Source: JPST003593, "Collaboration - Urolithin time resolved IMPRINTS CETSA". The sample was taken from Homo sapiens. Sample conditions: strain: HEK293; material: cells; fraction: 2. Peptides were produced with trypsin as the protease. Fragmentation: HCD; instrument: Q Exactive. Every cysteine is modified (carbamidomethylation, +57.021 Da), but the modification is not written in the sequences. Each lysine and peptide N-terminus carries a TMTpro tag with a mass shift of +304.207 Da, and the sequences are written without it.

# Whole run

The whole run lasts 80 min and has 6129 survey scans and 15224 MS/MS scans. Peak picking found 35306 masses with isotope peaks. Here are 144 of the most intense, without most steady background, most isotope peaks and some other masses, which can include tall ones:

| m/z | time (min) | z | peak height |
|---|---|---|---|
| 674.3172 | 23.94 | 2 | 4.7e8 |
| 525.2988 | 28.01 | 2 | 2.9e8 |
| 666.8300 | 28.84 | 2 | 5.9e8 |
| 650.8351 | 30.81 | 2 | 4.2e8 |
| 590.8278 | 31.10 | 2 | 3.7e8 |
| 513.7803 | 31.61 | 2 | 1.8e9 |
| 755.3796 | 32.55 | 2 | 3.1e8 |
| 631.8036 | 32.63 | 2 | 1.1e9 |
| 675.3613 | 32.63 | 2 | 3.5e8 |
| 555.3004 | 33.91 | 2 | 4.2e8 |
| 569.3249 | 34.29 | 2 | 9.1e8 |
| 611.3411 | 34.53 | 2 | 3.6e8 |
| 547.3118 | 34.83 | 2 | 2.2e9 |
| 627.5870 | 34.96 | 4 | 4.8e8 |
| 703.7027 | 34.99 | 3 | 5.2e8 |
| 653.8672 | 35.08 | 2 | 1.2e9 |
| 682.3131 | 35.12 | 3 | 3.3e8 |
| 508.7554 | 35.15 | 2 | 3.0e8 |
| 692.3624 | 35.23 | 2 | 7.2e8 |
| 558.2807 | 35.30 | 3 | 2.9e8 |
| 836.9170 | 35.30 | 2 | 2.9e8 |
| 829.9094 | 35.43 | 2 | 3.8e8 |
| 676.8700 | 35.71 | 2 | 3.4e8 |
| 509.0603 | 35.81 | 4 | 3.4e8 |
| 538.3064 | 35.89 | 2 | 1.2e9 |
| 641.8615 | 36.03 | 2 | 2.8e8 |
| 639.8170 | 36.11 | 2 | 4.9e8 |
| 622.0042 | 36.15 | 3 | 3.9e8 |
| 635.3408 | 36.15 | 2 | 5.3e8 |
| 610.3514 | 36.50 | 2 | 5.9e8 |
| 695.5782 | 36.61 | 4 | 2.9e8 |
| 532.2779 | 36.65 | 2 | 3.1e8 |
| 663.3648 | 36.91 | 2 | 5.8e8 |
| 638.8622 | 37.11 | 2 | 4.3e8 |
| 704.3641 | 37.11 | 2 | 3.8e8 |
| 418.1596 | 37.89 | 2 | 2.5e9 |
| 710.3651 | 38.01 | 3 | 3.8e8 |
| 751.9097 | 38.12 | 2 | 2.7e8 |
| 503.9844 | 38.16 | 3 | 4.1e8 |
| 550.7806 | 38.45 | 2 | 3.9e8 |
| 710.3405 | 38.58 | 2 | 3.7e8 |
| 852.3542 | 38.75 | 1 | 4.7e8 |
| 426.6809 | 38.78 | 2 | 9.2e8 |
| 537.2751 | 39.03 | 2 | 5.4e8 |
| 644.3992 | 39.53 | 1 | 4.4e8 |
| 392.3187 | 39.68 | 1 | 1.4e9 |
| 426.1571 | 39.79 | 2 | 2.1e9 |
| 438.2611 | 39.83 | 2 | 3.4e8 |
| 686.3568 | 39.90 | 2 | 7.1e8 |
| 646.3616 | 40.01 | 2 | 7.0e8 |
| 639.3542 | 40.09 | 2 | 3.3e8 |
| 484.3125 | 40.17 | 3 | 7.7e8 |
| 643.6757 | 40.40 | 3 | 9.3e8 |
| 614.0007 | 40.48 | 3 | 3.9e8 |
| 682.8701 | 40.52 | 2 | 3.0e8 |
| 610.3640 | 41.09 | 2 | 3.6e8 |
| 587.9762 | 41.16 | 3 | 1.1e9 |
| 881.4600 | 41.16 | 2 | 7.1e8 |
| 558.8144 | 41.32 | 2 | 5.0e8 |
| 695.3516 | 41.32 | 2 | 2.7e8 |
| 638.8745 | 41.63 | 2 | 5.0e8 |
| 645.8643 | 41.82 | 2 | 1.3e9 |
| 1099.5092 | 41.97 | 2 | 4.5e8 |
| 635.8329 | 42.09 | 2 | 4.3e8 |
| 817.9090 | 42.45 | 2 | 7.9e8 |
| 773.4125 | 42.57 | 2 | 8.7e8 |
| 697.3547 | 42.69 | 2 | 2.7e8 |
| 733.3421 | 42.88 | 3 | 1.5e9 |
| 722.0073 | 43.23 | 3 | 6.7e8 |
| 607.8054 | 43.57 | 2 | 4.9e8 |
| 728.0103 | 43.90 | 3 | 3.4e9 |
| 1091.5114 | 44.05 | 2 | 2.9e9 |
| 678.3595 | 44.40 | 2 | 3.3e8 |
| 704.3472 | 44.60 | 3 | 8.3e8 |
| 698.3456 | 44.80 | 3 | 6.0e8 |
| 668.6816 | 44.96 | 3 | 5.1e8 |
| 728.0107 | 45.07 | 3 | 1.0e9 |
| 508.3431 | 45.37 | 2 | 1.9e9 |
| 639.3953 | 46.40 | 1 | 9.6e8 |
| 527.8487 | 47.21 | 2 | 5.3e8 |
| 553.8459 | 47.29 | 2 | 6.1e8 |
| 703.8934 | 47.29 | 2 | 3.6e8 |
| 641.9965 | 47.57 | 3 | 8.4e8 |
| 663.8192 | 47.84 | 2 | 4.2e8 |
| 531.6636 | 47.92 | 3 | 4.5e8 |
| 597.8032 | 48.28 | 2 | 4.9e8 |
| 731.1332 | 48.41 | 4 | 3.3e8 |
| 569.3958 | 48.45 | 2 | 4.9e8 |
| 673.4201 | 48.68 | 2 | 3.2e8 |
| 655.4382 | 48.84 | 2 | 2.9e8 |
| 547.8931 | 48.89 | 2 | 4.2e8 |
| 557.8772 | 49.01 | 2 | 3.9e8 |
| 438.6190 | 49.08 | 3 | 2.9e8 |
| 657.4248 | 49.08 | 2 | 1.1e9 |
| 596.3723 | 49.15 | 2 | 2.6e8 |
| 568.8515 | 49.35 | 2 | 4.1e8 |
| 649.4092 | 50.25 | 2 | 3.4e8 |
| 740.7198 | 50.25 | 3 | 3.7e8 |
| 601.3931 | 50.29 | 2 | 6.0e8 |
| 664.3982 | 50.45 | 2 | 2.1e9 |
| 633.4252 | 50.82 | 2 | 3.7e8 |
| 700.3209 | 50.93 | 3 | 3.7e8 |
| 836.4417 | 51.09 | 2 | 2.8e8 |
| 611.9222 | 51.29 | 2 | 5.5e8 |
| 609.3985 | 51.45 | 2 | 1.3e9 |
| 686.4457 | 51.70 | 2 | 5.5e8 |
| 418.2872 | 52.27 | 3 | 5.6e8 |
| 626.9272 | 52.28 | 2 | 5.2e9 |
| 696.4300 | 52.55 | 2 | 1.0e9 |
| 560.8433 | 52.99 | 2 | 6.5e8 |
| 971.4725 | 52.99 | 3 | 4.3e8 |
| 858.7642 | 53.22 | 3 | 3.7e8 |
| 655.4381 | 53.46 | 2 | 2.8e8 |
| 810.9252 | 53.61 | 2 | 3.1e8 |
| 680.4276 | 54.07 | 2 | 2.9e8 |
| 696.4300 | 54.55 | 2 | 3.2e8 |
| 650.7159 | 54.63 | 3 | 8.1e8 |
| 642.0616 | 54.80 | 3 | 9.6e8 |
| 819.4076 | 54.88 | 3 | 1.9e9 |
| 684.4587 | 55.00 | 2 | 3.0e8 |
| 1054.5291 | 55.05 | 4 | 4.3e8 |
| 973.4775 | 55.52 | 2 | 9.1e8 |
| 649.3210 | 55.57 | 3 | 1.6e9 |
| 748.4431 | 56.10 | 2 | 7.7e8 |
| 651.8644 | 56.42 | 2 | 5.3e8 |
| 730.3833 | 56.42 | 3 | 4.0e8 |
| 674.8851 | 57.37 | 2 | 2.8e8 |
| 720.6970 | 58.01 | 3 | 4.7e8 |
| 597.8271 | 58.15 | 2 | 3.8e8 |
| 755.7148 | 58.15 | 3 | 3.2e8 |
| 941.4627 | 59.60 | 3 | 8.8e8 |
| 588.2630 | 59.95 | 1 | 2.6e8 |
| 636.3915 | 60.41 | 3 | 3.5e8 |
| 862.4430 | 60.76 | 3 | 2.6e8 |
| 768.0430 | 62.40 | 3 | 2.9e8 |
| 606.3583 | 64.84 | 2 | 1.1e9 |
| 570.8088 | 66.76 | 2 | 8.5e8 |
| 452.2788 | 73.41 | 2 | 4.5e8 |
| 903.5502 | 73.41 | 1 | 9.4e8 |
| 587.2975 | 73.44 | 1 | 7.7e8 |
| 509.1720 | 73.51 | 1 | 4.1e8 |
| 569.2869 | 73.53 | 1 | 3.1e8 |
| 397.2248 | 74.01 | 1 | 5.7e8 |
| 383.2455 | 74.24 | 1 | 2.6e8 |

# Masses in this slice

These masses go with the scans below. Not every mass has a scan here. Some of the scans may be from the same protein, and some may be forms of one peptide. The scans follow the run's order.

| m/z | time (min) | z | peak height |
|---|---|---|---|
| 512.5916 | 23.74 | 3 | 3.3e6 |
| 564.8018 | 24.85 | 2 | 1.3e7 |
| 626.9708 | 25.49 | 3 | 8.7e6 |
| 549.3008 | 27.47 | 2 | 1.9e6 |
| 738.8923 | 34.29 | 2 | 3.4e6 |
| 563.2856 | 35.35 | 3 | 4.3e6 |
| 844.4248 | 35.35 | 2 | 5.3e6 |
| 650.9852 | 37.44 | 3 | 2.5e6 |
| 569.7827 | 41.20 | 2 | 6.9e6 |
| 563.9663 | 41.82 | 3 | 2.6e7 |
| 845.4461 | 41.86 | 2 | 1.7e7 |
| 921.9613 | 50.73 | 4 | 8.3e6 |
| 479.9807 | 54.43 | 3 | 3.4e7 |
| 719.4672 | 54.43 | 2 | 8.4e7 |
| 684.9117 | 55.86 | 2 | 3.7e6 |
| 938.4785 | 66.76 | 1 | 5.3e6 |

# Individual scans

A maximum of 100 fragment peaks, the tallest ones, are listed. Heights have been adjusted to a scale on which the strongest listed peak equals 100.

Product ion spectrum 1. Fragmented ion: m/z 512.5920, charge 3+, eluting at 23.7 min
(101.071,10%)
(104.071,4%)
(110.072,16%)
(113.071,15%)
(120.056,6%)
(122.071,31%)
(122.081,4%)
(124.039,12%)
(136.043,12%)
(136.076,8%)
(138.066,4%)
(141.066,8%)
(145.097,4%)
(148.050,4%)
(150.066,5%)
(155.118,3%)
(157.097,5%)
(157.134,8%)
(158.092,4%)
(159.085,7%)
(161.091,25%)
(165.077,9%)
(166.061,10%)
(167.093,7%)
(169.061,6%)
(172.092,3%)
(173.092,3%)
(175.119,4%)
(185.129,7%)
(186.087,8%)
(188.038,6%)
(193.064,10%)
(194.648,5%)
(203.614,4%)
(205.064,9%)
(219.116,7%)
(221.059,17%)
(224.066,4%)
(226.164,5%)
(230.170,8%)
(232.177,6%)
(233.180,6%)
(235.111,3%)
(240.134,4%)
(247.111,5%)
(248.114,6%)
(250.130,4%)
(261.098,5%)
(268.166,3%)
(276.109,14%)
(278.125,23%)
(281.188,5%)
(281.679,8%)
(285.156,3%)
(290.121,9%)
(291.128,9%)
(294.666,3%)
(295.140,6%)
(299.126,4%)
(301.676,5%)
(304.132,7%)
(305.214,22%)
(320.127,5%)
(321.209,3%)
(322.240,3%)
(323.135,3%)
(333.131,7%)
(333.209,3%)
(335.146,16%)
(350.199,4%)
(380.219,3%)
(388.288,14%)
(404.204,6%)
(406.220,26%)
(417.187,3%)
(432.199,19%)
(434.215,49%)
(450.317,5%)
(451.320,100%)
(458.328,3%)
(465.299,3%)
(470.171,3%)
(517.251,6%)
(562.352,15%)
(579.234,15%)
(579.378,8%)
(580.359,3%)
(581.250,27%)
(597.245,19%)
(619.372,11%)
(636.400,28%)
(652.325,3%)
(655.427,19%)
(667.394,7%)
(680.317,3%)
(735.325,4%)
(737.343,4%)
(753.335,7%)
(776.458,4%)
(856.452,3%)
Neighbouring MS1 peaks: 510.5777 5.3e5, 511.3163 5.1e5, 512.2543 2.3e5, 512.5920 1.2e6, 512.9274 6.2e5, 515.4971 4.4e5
Fragment ions: none
Best match: no confident match

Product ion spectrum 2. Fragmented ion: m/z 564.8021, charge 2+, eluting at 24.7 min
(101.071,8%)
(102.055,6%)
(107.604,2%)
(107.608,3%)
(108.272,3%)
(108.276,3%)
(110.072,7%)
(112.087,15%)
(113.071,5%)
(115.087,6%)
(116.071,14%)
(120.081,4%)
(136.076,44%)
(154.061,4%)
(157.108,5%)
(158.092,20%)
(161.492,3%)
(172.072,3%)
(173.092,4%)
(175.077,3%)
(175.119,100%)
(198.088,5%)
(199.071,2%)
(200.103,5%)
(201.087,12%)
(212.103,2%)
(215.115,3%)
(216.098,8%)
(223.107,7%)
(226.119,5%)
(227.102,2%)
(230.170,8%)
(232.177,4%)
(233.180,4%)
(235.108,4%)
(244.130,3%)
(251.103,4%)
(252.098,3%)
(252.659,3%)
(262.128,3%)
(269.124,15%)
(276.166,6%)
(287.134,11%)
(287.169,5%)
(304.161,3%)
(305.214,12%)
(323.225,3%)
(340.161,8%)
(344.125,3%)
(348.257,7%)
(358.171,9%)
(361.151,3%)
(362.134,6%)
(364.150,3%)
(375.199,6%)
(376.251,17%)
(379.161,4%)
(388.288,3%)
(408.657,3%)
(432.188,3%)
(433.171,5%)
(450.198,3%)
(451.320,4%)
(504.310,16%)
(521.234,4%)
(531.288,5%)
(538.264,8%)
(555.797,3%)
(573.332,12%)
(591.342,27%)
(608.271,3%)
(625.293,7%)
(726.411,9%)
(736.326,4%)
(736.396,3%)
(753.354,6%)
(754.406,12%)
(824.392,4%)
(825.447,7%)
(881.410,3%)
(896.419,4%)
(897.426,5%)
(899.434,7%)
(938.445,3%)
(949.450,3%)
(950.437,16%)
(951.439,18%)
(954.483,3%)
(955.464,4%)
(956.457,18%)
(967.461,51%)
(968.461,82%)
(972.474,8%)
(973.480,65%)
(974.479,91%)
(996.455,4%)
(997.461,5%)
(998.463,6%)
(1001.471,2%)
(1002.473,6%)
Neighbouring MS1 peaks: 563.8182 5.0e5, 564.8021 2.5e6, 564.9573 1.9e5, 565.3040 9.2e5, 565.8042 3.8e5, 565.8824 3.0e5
Fragment ions: y1 +R 175.119, y2 +E 304.161, y3 +A 375.199, y4 +Y 538.264, y5 +S 625.293, y6 +Q 753.354, b1 +A 376.251, b2 +Q 504.310, b3 +S 591.342, b4 +Y 754.406, b5 +A 825.447, b6 +E 954.483, y1-18 157.108, y1-17 158.092, y2-17 287.134, y3-17 358.171, y4-17 521.234, y5-17 608.271, y6-17 736.326, b3-18 573.332, b4-18 736.396, a1 348.257, a4 726.411, precursor-18^2+ 555.797, internal QSY-18 361.151, internal YAE 364.150, internal QSY 379.161, internal QSYA 450.198, imm(Q) 101.071, imm(E) 102.055, imm(R-17) 112.087, imm(Y) 136.076, cleaved tag 305.214
Best match: AQSYAER
Conf.: 99%
Other possibilities: n/a

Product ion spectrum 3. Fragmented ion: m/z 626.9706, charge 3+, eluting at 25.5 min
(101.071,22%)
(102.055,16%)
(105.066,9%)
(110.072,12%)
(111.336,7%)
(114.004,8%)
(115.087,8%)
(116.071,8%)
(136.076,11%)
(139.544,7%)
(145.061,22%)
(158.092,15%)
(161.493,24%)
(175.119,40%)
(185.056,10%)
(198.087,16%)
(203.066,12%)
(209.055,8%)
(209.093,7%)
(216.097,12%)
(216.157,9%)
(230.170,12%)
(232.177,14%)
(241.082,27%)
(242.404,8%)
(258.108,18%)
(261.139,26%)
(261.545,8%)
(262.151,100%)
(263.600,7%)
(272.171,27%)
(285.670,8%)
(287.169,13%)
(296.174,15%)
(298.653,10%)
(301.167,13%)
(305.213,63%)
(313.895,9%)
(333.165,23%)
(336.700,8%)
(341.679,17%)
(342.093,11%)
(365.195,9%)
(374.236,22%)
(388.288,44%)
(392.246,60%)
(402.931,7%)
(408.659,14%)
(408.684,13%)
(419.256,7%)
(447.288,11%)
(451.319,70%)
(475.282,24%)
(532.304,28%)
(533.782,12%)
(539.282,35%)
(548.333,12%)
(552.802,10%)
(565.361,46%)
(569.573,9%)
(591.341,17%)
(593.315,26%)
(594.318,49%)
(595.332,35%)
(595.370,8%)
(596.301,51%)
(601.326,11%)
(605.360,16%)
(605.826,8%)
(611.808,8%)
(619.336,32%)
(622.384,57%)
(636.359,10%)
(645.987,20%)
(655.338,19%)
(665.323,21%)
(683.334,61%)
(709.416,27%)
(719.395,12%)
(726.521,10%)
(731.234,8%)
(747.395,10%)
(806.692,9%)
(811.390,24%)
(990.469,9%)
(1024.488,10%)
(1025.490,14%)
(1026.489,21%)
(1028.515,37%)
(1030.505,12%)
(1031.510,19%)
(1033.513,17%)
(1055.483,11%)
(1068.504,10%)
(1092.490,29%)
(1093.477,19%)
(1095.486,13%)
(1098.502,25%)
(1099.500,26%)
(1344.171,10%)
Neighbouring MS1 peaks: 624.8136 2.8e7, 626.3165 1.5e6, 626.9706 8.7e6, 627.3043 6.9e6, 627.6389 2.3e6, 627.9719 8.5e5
Fragment ions: y1 +K 451.319, y2 +N 565.361, y3 +G 622.384, y4 +S 709.416, y7 +EDD 1068.504, b1 +S 392.246, b2 +M[Oxidation] 539.282, b3 +G 596.301, b4 +S 683.334, b5 +Q 811.390, y2-17 548.333, y3-17 605.360, b2-64 475.282, b3-64 532.304, b4-64 619.336, b4-18 665.323, b5-64 747.395, a4 655.338, imm(Q) 101.071, imm(E) 102.055, cleaved tag 305.213
Best match: SM[Oxidation]GSQEDDSGNK
Conf.: 99%
Other possibilities: n/a

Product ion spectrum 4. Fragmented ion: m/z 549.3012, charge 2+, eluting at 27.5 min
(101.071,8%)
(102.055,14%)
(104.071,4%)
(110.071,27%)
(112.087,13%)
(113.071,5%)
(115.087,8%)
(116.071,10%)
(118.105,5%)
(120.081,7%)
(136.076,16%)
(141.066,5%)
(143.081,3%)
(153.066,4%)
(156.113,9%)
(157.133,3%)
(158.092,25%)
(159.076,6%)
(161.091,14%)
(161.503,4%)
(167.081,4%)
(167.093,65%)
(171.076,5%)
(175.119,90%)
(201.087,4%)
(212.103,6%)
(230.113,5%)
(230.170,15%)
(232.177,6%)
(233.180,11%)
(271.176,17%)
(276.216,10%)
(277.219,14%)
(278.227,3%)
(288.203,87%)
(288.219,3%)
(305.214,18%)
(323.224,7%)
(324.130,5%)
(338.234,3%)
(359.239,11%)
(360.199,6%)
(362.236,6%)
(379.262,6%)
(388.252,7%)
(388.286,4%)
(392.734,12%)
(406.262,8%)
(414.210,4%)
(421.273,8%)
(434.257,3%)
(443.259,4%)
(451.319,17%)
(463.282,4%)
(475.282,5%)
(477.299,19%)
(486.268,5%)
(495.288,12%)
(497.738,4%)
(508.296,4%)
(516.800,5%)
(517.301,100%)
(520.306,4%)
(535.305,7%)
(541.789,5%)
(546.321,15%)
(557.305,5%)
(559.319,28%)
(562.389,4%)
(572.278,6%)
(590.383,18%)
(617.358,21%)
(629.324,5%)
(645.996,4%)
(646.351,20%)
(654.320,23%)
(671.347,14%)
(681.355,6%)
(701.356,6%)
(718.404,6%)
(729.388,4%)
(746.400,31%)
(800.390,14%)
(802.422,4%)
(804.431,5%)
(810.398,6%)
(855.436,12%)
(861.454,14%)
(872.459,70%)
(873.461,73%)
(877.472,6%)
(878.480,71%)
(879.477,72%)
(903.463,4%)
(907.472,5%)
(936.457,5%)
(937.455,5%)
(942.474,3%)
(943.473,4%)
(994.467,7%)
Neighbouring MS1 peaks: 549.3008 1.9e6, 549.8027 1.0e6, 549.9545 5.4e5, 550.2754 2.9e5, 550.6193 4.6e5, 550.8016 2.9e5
Fragment ions: y1 +R 175.119, y2 +L 288.203, y5 +AAE 559.319, y6 +S 646.351, b4 681.355, b5 +E 810.398, y1-17 158.092, y2-17 271.176, y6-17 629.324, b2-64 475.282, b3-64 546.321, b4-64 617.358, b5-64 746.400, precursor-64^2+ 517.301, imm(E) 102.055, imm(R-17) 112.087, cleaved tag 305.214
Best match: M[Oxidation]SAAELR
Conf.: 98%
Other possibilities: n/a

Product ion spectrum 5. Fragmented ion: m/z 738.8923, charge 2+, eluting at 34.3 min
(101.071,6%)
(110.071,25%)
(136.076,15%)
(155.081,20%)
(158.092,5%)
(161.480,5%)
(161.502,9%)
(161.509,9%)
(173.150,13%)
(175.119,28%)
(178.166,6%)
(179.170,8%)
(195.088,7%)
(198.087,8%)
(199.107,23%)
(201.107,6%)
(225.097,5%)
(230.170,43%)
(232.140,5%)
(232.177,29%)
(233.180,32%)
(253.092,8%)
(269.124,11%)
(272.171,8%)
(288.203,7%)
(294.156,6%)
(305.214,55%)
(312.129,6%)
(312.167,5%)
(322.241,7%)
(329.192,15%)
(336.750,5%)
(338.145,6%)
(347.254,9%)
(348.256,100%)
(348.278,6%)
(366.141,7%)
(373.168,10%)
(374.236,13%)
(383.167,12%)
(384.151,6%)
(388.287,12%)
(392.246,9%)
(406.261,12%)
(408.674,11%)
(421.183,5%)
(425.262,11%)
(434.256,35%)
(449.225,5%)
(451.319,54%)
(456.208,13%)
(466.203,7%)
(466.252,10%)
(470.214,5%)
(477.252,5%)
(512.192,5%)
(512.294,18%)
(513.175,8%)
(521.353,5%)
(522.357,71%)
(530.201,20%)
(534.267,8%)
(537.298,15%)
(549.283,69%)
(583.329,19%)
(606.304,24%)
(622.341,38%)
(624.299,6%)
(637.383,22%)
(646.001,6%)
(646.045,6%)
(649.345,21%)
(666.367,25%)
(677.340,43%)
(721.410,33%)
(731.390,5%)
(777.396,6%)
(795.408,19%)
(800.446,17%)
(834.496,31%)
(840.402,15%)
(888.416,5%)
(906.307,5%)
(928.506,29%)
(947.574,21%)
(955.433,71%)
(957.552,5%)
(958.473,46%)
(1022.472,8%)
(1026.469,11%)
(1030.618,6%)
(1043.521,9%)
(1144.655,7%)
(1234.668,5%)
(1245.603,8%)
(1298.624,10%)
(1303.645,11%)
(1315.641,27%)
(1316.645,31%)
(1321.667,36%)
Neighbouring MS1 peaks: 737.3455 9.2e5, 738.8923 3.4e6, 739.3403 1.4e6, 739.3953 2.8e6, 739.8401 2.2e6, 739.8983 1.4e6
Fragment ions: y1 +K 451.319, y2 +A 522.357, y3 +D 637.383, y4 +Y 800.446, y6 +GA 928.506, b1 +E 434.256, b2 +N[Deamidated] 549.283, b3 +G 606.304, b4 +A 677.340, b5 +Y 840.402, b6 +D 955.433, b7 +A 1026.469, a1 406.261, a4 649.345, imm(Y) 136.076, cleaved tag 305.214
Best match: EN[Deamidated]GAYDAK
Conf.: 99%
Other possibilities: n/a

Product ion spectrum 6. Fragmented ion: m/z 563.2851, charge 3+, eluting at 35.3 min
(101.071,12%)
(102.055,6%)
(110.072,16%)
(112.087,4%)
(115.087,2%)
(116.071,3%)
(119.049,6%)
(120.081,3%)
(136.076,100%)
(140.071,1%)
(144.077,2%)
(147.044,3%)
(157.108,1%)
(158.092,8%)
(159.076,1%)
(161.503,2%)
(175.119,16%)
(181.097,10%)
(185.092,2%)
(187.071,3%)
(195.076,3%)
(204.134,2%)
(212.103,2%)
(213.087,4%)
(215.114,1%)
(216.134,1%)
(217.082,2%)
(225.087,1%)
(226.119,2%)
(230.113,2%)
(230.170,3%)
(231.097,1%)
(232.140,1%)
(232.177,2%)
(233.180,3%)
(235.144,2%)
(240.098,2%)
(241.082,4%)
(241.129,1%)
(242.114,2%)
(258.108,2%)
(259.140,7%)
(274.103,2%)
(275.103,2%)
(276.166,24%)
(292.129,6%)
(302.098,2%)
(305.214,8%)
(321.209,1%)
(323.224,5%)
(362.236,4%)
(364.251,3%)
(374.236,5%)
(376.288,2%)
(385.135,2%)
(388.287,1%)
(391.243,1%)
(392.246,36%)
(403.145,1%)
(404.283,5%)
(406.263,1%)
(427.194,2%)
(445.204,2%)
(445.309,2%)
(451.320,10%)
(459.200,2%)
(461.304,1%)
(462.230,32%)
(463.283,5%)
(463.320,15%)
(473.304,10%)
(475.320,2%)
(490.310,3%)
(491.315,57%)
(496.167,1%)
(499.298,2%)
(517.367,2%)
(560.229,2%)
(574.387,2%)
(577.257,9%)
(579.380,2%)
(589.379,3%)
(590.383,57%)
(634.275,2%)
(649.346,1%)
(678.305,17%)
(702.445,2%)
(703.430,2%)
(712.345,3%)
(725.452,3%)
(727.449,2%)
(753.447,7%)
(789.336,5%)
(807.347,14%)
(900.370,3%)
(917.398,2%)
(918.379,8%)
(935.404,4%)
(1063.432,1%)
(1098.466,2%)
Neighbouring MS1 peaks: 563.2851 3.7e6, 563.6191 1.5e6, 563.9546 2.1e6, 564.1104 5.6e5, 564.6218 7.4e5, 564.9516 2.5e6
Fragment ions: y1 +R 175.119, y2 +T 276.166, y4 +GE 462.230, y5 +N[Deamidated] 577.257, y6 +T 678.305, y7 +E 807.347, y8 +Q 935.404, y9 +Y 1098.466, b1 +S 392.246, b2 +V 491.315, b3 +V 590.383, b4 +Y 753.447, y1-18 157.108, y1-17 158.092, y2-17 259.140, y4-17 445.204, y5-17 560.229, y7-18 789.336, y8-18 917.398, y8-17 918.379, y8-18^2+ 459.200, b2-18 473.304, a1 364.251, a2 463.320, a4 725.452, internal GE-28 159.076, internal GE 187.071, internal ET-18 213.087, internal TN[Deamidated] 217.082, internal QE-28 230.113, internal ET 231.097, internal QE-18 240.098, internal QE 258.108, internal TN[Deamidated]G 274.103, internal YQ 292.129, internal N[Deamidated]GE 302.098, internal ETN[Deamidated]G 403.145, imm(Q) 101.071, imm(E) 102.055, imm(R-17) 112.087, imm(Y) 136.076, cleaved tag 305.214
Best match: SVVYQETN[Deamidated]GETR
Conf.: 99%
Other possibilities: n/a

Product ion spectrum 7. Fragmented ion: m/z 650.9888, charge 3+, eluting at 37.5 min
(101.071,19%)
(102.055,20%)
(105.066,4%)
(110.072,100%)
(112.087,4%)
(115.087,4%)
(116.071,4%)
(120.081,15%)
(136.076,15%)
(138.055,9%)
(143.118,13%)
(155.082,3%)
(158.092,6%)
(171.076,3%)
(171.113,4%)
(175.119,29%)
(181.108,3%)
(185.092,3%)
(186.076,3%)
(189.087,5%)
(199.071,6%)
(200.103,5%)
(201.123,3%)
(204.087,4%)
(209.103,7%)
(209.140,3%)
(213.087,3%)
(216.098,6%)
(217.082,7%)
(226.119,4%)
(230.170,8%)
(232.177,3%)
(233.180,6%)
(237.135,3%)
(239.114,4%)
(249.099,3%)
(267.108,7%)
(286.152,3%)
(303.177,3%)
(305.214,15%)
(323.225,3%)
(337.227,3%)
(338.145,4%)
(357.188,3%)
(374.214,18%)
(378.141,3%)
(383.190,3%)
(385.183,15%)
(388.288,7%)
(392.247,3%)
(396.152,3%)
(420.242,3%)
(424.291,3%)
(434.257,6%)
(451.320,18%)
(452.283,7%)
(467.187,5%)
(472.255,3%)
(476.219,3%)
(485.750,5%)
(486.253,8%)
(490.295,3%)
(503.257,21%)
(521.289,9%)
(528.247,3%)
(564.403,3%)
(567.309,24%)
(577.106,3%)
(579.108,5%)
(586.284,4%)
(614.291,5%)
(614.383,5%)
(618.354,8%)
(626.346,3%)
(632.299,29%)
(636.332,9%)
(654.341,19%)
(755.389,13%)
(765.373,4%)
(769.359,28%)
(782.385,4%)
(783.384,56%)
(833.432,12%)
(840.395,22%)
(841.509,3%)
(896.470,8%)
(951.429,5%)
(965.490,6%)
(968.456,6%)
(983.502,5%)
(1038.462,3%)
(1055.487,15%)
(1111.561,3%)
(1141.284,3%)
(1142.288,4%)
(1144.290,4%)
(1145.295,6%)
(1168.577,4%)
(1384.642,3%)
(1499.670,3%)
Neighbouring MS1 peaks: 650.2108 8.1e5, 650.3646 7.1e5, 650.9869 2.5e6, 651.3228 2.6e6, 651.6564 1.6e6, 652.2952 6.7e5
Fragment ions: y1 +R 175.119, y2 +Q 303.177, y3 +A 374.214, y4 +E 503.257, y5 +E 632.299, y6 +H 769.359, y6^2+ 385.183, y7 +A 840.395, y8 +Q 968.456, y9 +S 1055.487, y9^2+ 528.247, y10 +L 1168.577, y12 +SE 1384.642, y13 +D 1499.670, b1 +F 452.283, b2 +D 567.309, b3 +S 654.341, b4 +E 783.384, b5 +L 896.470, b6 +S 983.502, b7 +Q 1111.561, y1-17 158.092, y2-17 286.152, y3-17 357.188, y5-18 614.291, y8-17 951.429, y8-17^2+ 476.219, y9-17 1038.462, b3-18 636.332, b4-18 765.373, b6-18 965.490, a1 424.291, a3 626.346, a4 755.389, internal AH-28 181.108, internal SE-28 189.087, internal SE-18 199.071, internal QA 200.103, internal LS 201.123, internal AH 209.103, internal SQ 216.098, internal SE 217.082, internal HE-28 239.114, internal HE-18 249.099, internal HE 267.108, internal AHE 338.145, internal HEE-18 378.141, internal HEE 396.152, internal AHEE 467.187, imm(Q) 101.071, imm(E) 102.055, imm(H) 110.072, imm(R-17) 112.087, imm(F) 120.081, cleaved tag 305.214
Best match: FDSELSQAHEEAQR
Conf.: 99%
Other possibilities: n/a

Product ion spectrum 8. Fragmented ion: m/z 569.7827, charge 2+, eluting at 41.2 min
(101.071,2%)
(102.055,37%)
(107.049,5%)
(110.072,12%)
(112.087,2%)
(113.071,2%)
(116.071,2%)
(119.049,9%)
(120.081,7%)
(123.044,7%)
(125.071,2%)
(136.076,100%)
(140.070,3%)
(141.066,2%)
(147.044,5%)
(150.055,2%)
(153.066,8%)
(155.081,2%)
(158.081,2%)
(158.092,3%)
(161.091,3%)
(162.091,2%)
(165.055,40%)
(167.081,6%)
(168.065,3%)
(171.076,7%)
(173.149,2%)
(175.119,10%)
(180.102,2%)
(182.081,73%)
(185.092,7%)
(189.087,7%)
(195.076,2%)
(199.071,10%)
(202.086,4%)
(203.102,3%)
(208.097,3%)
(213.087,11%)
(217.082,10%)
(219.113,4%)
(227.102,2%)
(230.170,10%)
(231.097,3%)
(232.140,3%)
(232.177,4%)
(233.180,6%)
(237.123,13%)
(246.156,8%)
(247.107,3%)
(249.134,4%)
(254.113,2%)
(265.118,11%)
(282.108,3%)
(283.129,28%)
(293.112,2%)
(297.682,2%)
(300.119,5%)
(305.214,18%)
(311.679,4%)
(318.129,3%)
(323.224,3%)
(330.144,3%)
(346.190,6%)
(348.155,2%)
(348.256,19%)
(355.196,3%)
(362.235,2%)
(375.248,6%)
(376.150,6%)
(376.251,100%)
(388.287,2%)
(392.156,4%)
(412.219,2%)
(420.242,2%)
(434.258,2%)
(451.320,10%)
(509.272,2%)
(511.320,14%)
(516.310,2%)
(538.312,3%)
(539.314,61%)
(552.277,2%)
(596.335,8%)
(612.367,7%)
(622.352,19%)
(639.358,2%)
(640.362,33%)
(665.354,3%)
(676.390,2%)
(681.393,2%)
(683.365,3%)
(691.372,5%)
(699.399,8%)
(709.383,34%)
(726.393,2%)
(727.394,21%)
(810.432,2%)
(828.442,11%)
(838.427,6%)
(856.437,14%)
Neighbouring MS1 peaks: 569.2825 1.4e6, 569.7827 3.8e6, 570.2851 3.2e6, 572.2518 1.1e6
Fragment ions: y1 +Y 182.081, y2 +T 283.129, b1 +A 376.251, b2 +Y 539.314, b3 +T 640.362, b4 +S 727.394, b5 +E 856.437, y2-18 265.118, b3-18 622.352, b4-18 709.383, b5-18 838.427, a1 348.256, a2 511.320, a3 612.367, a4 699.399, a5 828.442, internal TS-28 161.091, internal TS-18 171.076, internal TS 189.087, internal SE-18 199.071, internal ET-28 203.102, internal ET-18 213.087, internal SE 217.082, internal ET 231.097, internal TSE-18 300.119, internal TSE 318.129, imm(E) 102.055, imm(Y) 136.076, cleaved tag 305.214
Best match: AYTSETY
Conf.: 98%
Other possibilities: n/a

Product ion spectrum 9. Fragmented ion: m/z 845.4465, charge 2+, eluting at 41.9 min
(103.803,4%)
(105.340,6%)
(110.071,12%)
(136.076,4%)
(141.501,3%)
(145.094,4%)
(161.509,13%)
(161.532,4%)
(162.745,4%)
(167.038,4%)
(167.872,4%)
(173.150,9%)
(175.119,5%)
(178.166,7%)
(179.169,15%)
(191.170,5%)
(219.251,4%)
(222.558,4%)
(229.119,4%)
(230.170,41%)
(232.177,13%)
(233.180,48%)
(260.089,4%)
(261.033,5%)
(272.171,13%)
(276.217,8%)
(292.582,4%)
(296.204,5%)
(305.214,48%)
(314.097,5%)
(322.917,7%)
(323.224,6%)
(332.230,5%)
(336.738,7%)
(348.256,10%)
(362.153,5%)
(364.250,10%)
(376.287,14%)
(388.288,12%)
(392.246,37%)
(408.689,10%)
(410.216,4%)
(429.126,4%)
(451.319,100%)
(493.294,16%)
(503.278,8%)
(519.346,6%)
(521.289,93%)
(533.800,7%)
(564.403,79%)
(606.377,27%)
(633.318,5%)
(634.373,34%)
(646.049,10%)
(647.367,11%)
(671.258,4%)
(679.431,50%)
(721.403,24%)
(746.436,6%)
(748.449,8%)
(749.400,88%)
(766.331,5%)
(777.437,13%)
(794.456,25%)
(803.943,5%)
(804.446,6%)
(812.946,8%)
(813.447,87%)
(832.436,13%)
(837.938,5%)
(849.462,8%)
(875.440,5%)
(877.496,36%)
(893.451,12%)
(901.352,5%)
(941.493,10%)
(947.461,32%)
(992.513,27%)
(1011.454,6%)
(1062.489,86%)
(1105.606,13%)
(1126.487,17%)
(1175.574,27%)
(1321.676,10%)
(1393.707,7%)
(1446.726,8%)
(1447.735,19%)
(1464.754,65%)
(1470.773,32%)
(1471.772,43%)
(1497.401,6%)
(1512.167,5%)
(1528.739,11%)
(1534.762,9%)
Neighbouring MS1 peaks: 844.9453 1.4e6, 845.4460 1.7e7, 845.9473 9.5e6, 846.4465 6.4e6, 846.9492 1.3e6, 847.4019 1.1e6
Fragment ions: y1 +K 451.319, y2 +I 564.403, y3 +D 679.431, y4 +N[Deamidated] 794.456, y5 +M[Oxidation] 941.493, b1 +S 392.246, b2 +E 521.289, b3 +I 634.373, b4 +D 749.400, b6 +M[Oxidation]N[Deamidated] 1011.454, b7 +D 1126.487, y4-17 777.437, y5-64 877.496, y7-64 1105.606, b2-18 503.278, b5-64 832.436, b6-64 947.461, b7-64 1062.489, b8-64 1175.574, a1 364.250, a2 493.294, a3 606.377, a4 721.403, precursor-64^2+ 813.447, cleaved tag 305.214
Best match: SEIDM[Oxidation]N[Deamidated]DIK
Conf.: 99%
Other possibilities: n/a

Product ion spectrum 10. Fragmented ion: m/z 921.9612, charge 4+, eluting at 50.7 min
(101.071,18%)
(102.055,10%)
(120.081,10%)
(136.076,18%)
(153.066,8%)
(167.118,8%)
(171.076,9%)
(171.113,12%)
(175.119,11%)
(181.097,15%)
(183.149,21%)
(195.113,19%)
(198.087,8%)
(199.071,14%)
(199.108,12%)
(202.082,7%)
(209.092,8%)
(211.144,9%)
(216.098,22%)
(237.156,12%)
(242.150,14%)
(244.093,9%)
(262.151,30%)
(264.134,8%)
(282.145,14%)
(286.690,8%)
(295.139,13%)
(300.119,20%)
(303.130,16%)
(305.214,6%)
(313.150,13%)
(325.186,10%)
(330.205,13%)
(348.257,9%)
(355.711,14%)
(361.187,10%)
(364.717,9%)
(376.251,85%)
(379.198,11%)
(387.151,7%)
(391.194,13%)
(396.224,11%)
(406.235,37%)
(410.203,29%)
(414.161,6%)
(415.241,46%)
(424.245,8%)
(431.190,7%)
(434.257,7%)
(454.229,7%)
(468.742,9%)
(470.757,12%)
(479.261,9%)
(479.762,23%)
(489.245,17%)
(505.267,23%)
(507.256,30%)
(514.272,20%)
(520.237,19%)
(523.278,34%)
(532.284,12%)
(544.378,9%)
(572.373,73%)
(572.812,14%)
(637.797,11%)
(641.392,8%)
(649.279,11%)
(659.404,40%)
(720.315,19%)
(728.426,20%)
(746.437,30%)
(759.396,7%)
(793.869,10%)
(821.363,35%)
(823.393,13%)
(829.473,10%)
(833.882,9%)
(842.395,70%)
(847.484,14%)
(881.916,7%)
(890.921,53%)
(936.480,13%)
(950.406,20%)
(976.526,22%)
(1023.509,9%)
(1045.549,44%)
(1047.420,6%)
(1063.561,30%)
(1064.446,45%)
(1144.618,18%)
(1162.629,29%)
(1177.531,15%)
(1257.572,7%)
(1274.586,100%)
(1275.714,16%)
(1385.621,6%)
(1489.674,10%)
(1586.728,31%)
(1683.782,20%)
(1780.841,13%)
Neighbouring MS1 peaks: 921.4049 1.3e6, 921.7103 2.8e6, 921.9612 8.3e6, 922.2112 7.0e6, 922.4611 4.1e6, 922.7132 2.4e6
Fragment ions: y1 +R 175.119, y2 +S 262.151, y3 +E 391.194, y4 +E 520.237, y5 +E 649.279, y6 +A 720.315, y7 +T 821.363, y8 +E 950.406, y9 +N 1064.446, y10 +L 1177.531, y11 +P 1274.586, y11^2+ 637.797, y13 +SQ 1489.674, y14 +P 1586.728, y14^2+ 793.869, y15 +P 1683.782, y15^2+ 842.395, y16 +P 1780.841, y16^2+ 890.921, b1 +A 376.251, b3 +PV 572.373, b4 +S 659.404, b5 +S 746.437, b6 +T 847.484, b7 +E 976.526, b8 +S 1063.561, b9 +V 1162.629, b10 +I 1275.714, y9-17 1047.420, y12-17 1385.621, y15-17^2+ 833.882, y16-18^2+ 881.916, b4-18 641.392, b5-18 728.426, b6-18 829.473, b8-18 1045.549, b9-18 1144.618, a1 348.257, a3 544.378, internal PP-28 167.118, internal TP-28 171.113, internal TP-18 181.097, internal PL-28 183.149, internal PP 195.113, internal QS-18 198.087, internal TP 199.108, internal SN 202.082, internal PL 211.144, internal QS 216.098, internal IQ 242.150, internal NE 244.093, internal PPS-18 264.134, internal PPS 282.145, internal NTP-18 295.139, internal SNT 303.130, internal NTP 313.150, internal PLN 325.186, internal PPPS 379.198, internal PPSQ 410.203, internal QSNT 431.190, internal PLNE 454.229, internal PPPSQ 507.256, imm(Q) 101.071, imm(E) 102.055, cleaved tag 305.214
Best match: APVSSTESVIQSNTPTPPPSQPLNETAEEESR at M+1
Conf.: 98%
Other possibilities: n/a

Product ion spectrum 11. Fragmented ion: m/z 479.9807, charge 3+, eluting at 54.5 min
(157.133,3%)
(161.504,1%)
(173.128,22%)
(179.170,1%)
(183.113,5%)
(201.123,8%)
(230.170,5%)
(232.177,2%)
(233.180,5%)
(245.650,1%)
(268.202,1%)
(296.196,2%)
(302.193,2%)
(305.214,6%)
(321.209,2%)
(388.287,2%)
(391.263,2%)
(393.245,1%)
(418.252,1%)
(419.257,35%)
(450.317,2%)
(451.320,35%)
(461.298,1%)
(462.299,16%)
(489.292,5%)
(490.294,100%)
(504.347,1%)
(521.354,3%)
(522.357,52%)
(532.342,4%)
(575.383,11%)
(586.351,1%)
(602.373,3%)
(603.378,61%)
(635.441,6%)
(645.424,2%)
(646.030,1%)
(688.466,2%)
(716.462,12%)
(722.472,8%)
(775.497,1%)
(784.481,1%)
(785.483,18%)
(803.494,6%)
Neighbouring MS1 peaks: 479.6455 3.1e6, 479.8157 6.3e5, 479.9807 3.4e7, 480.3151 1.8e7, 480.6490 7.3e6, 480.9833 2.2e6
Fragment ions: y1 +K 451.320, y2 +A 522.357, y3 +L 635.441, y4 +S 722.472, b1 +N 419.257, b2 +A 490.294, b3 +L 603.378, b4 +L 716.462, b5 +S 803.494, y2-18 504.347, b3-17 586.351, b5-18 785.483, a1 391.263, a2 462.299, a3 575.383, a4 688.466, a5 775.497, internal LS-28 173.128, internal LS-18 183.113, internal LS 201.123, cleaved tag 305.214
Best match: NALLSLAK
Conf.: 99%
Other possibilities: n/a

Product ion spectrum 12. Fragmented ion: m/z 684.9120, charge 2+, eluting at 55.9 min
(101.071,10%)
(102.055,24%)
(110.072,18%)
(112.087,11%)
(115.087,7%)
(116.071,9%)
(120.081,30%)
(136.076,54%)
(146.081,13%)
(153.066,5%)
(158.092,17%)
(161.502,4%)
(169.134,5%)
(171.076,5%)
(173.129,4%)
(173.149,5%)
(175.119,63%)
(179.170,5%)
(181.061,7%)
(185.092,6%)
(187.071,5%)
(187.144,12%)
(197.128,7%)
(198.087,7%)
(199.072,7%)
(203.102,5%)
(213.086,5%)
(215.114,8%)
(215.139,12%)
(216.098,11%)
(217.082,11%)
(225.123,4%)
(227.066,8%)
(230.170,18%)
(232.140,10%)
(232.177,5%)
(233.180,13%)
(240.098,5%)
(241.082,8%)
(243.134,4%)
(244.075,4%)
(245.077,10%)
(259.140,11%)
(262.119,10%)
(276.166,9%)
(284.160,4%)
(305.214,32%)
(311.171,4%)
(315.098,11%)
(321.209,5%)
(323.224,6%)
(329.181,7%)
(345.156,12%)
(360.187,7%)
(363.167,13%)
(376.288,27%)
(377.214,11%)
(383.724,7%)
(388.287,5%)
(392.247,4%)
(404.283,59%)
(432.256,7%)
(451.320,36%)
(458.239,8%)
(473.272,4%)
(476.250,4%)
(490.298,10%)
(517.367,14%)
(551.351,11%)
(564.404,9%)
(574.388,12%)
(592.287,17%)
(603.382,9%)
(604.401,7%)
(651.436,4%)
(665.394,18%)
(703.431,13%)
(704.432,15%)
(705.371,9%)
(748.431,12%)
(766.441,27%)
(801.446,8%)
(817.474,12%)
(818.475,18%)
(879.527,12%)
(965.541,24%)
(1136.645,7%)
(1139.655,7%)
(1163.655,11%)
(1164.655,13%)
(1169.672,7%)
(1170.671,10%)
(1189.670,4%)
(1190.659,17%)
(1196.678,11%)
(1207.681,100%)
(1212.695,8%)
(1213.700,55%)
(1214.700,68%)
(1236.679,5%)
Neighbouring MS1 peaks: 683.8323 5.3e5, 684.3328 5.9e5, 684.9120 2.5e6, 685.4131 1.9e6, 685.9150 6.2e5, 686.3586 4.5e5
Fragment ions: y1 +R 175.119, y2 +T 276.166, y3 +T 377.214, y4 +L 490.298, y5 +I 603.382, y6 +T 704.432, y7 +N 818.475, y8 +F 965.541, b1 +V 404.283, b2 +F 551.351, b3 +N 665.394, b4 +T 766.441, b5 +I 879.527, y1-17 158.092, y2-17 259.140, y3-17 360.187, y4-17 473.272, y7-17 801.446, b4-18 748.431, a1 376.288, internal NTI-18 311.171, internal NTI 329.181, internal FNT-18 345.156, internal FNT 363.167, internal FNTI 476.250, imm(R-17) 112.087, imm(F) 120.081, cleaved tag 305.214
Best match: VFNTILTTR
Conf.: 99%
Other possibilities: n/a

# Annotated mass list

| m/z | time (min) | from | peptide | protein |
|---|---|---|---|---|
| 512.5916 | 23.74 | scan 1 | unassigned | - |
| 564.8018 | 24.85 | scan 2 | AQSYAER | PRPSAP1 |
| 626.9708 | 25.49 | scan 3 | SM[Oxidation]GSQEDDSGNK | COPS3 |
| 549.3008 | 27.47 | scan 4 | M[Oxidation]SAAELR | MYO18A (or a close relative) |
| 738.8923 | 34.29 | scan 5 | EN[Deamidated]GAYDAK | COPS3 |
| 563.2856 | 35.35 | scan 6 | SVVYQETN[Deamidated]GETR | PRPSAP1 |
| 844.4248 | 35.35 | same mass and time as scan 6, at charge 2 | SVVYQETN[Deamidated]GETR | PRPSAP1 |
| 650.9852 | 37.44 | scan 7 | FDSELSQAHEEAQR | MYO18A |
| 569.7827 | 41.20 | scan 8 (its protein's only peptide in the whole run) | AYTSETY | ZNF384 (or a close relative) (rests on one peptide) |
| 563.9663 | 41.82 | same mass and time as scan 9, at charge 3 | SEIDM[Oxidation]N[Deamidated]DIK | ANXA1 |
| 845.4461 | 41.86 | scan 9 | SEIDM[Oxidation]N[Deamidated]DIK | ANXA1 |
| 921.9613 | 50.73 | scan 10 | APVSSTESVIQSNTPTPPPSQPLNETAEEESR at M+1 | EML4 |
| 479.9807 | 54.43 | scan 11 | NALLSLAK | ANXA1 |
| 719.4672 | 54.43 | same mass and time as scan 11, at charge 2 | NALLSLAK | ANXA1 |
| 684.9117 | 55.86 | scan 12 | VFNTILTTR | ANXA1 |
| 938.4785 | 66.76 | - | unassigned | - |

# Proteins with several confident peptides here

- Scans 2 and 6: 2 peptides of Phosphoribosyl pyrophosphate synthase-associated protein 1 (PRPSAP1, Q14558). These scans cover residues 37-48 and 184-190 of its 356 residues.
- Scans 3 and 5: 2 peptides of COP9 signalosome complex subunit 3 (COPS3, Q9UNS2). These scans cover residues 172-179 and 407-418 of its 423 residues.
- Scans 4 and 7: 2 peptides of Unconventional myosin-XVIIIa (MYO18A, Q92614). These scans cover residues 28-34 and 1463-1476 of its 2054 residues. 1 of the peptides could also come from a close relative.
- Scans 9, 11 and 12: 3 peptides of Annexin A1 (ANXA1, P04083). These scans cover residues 178-185, 220-228 and 304-312 of its 346 residues.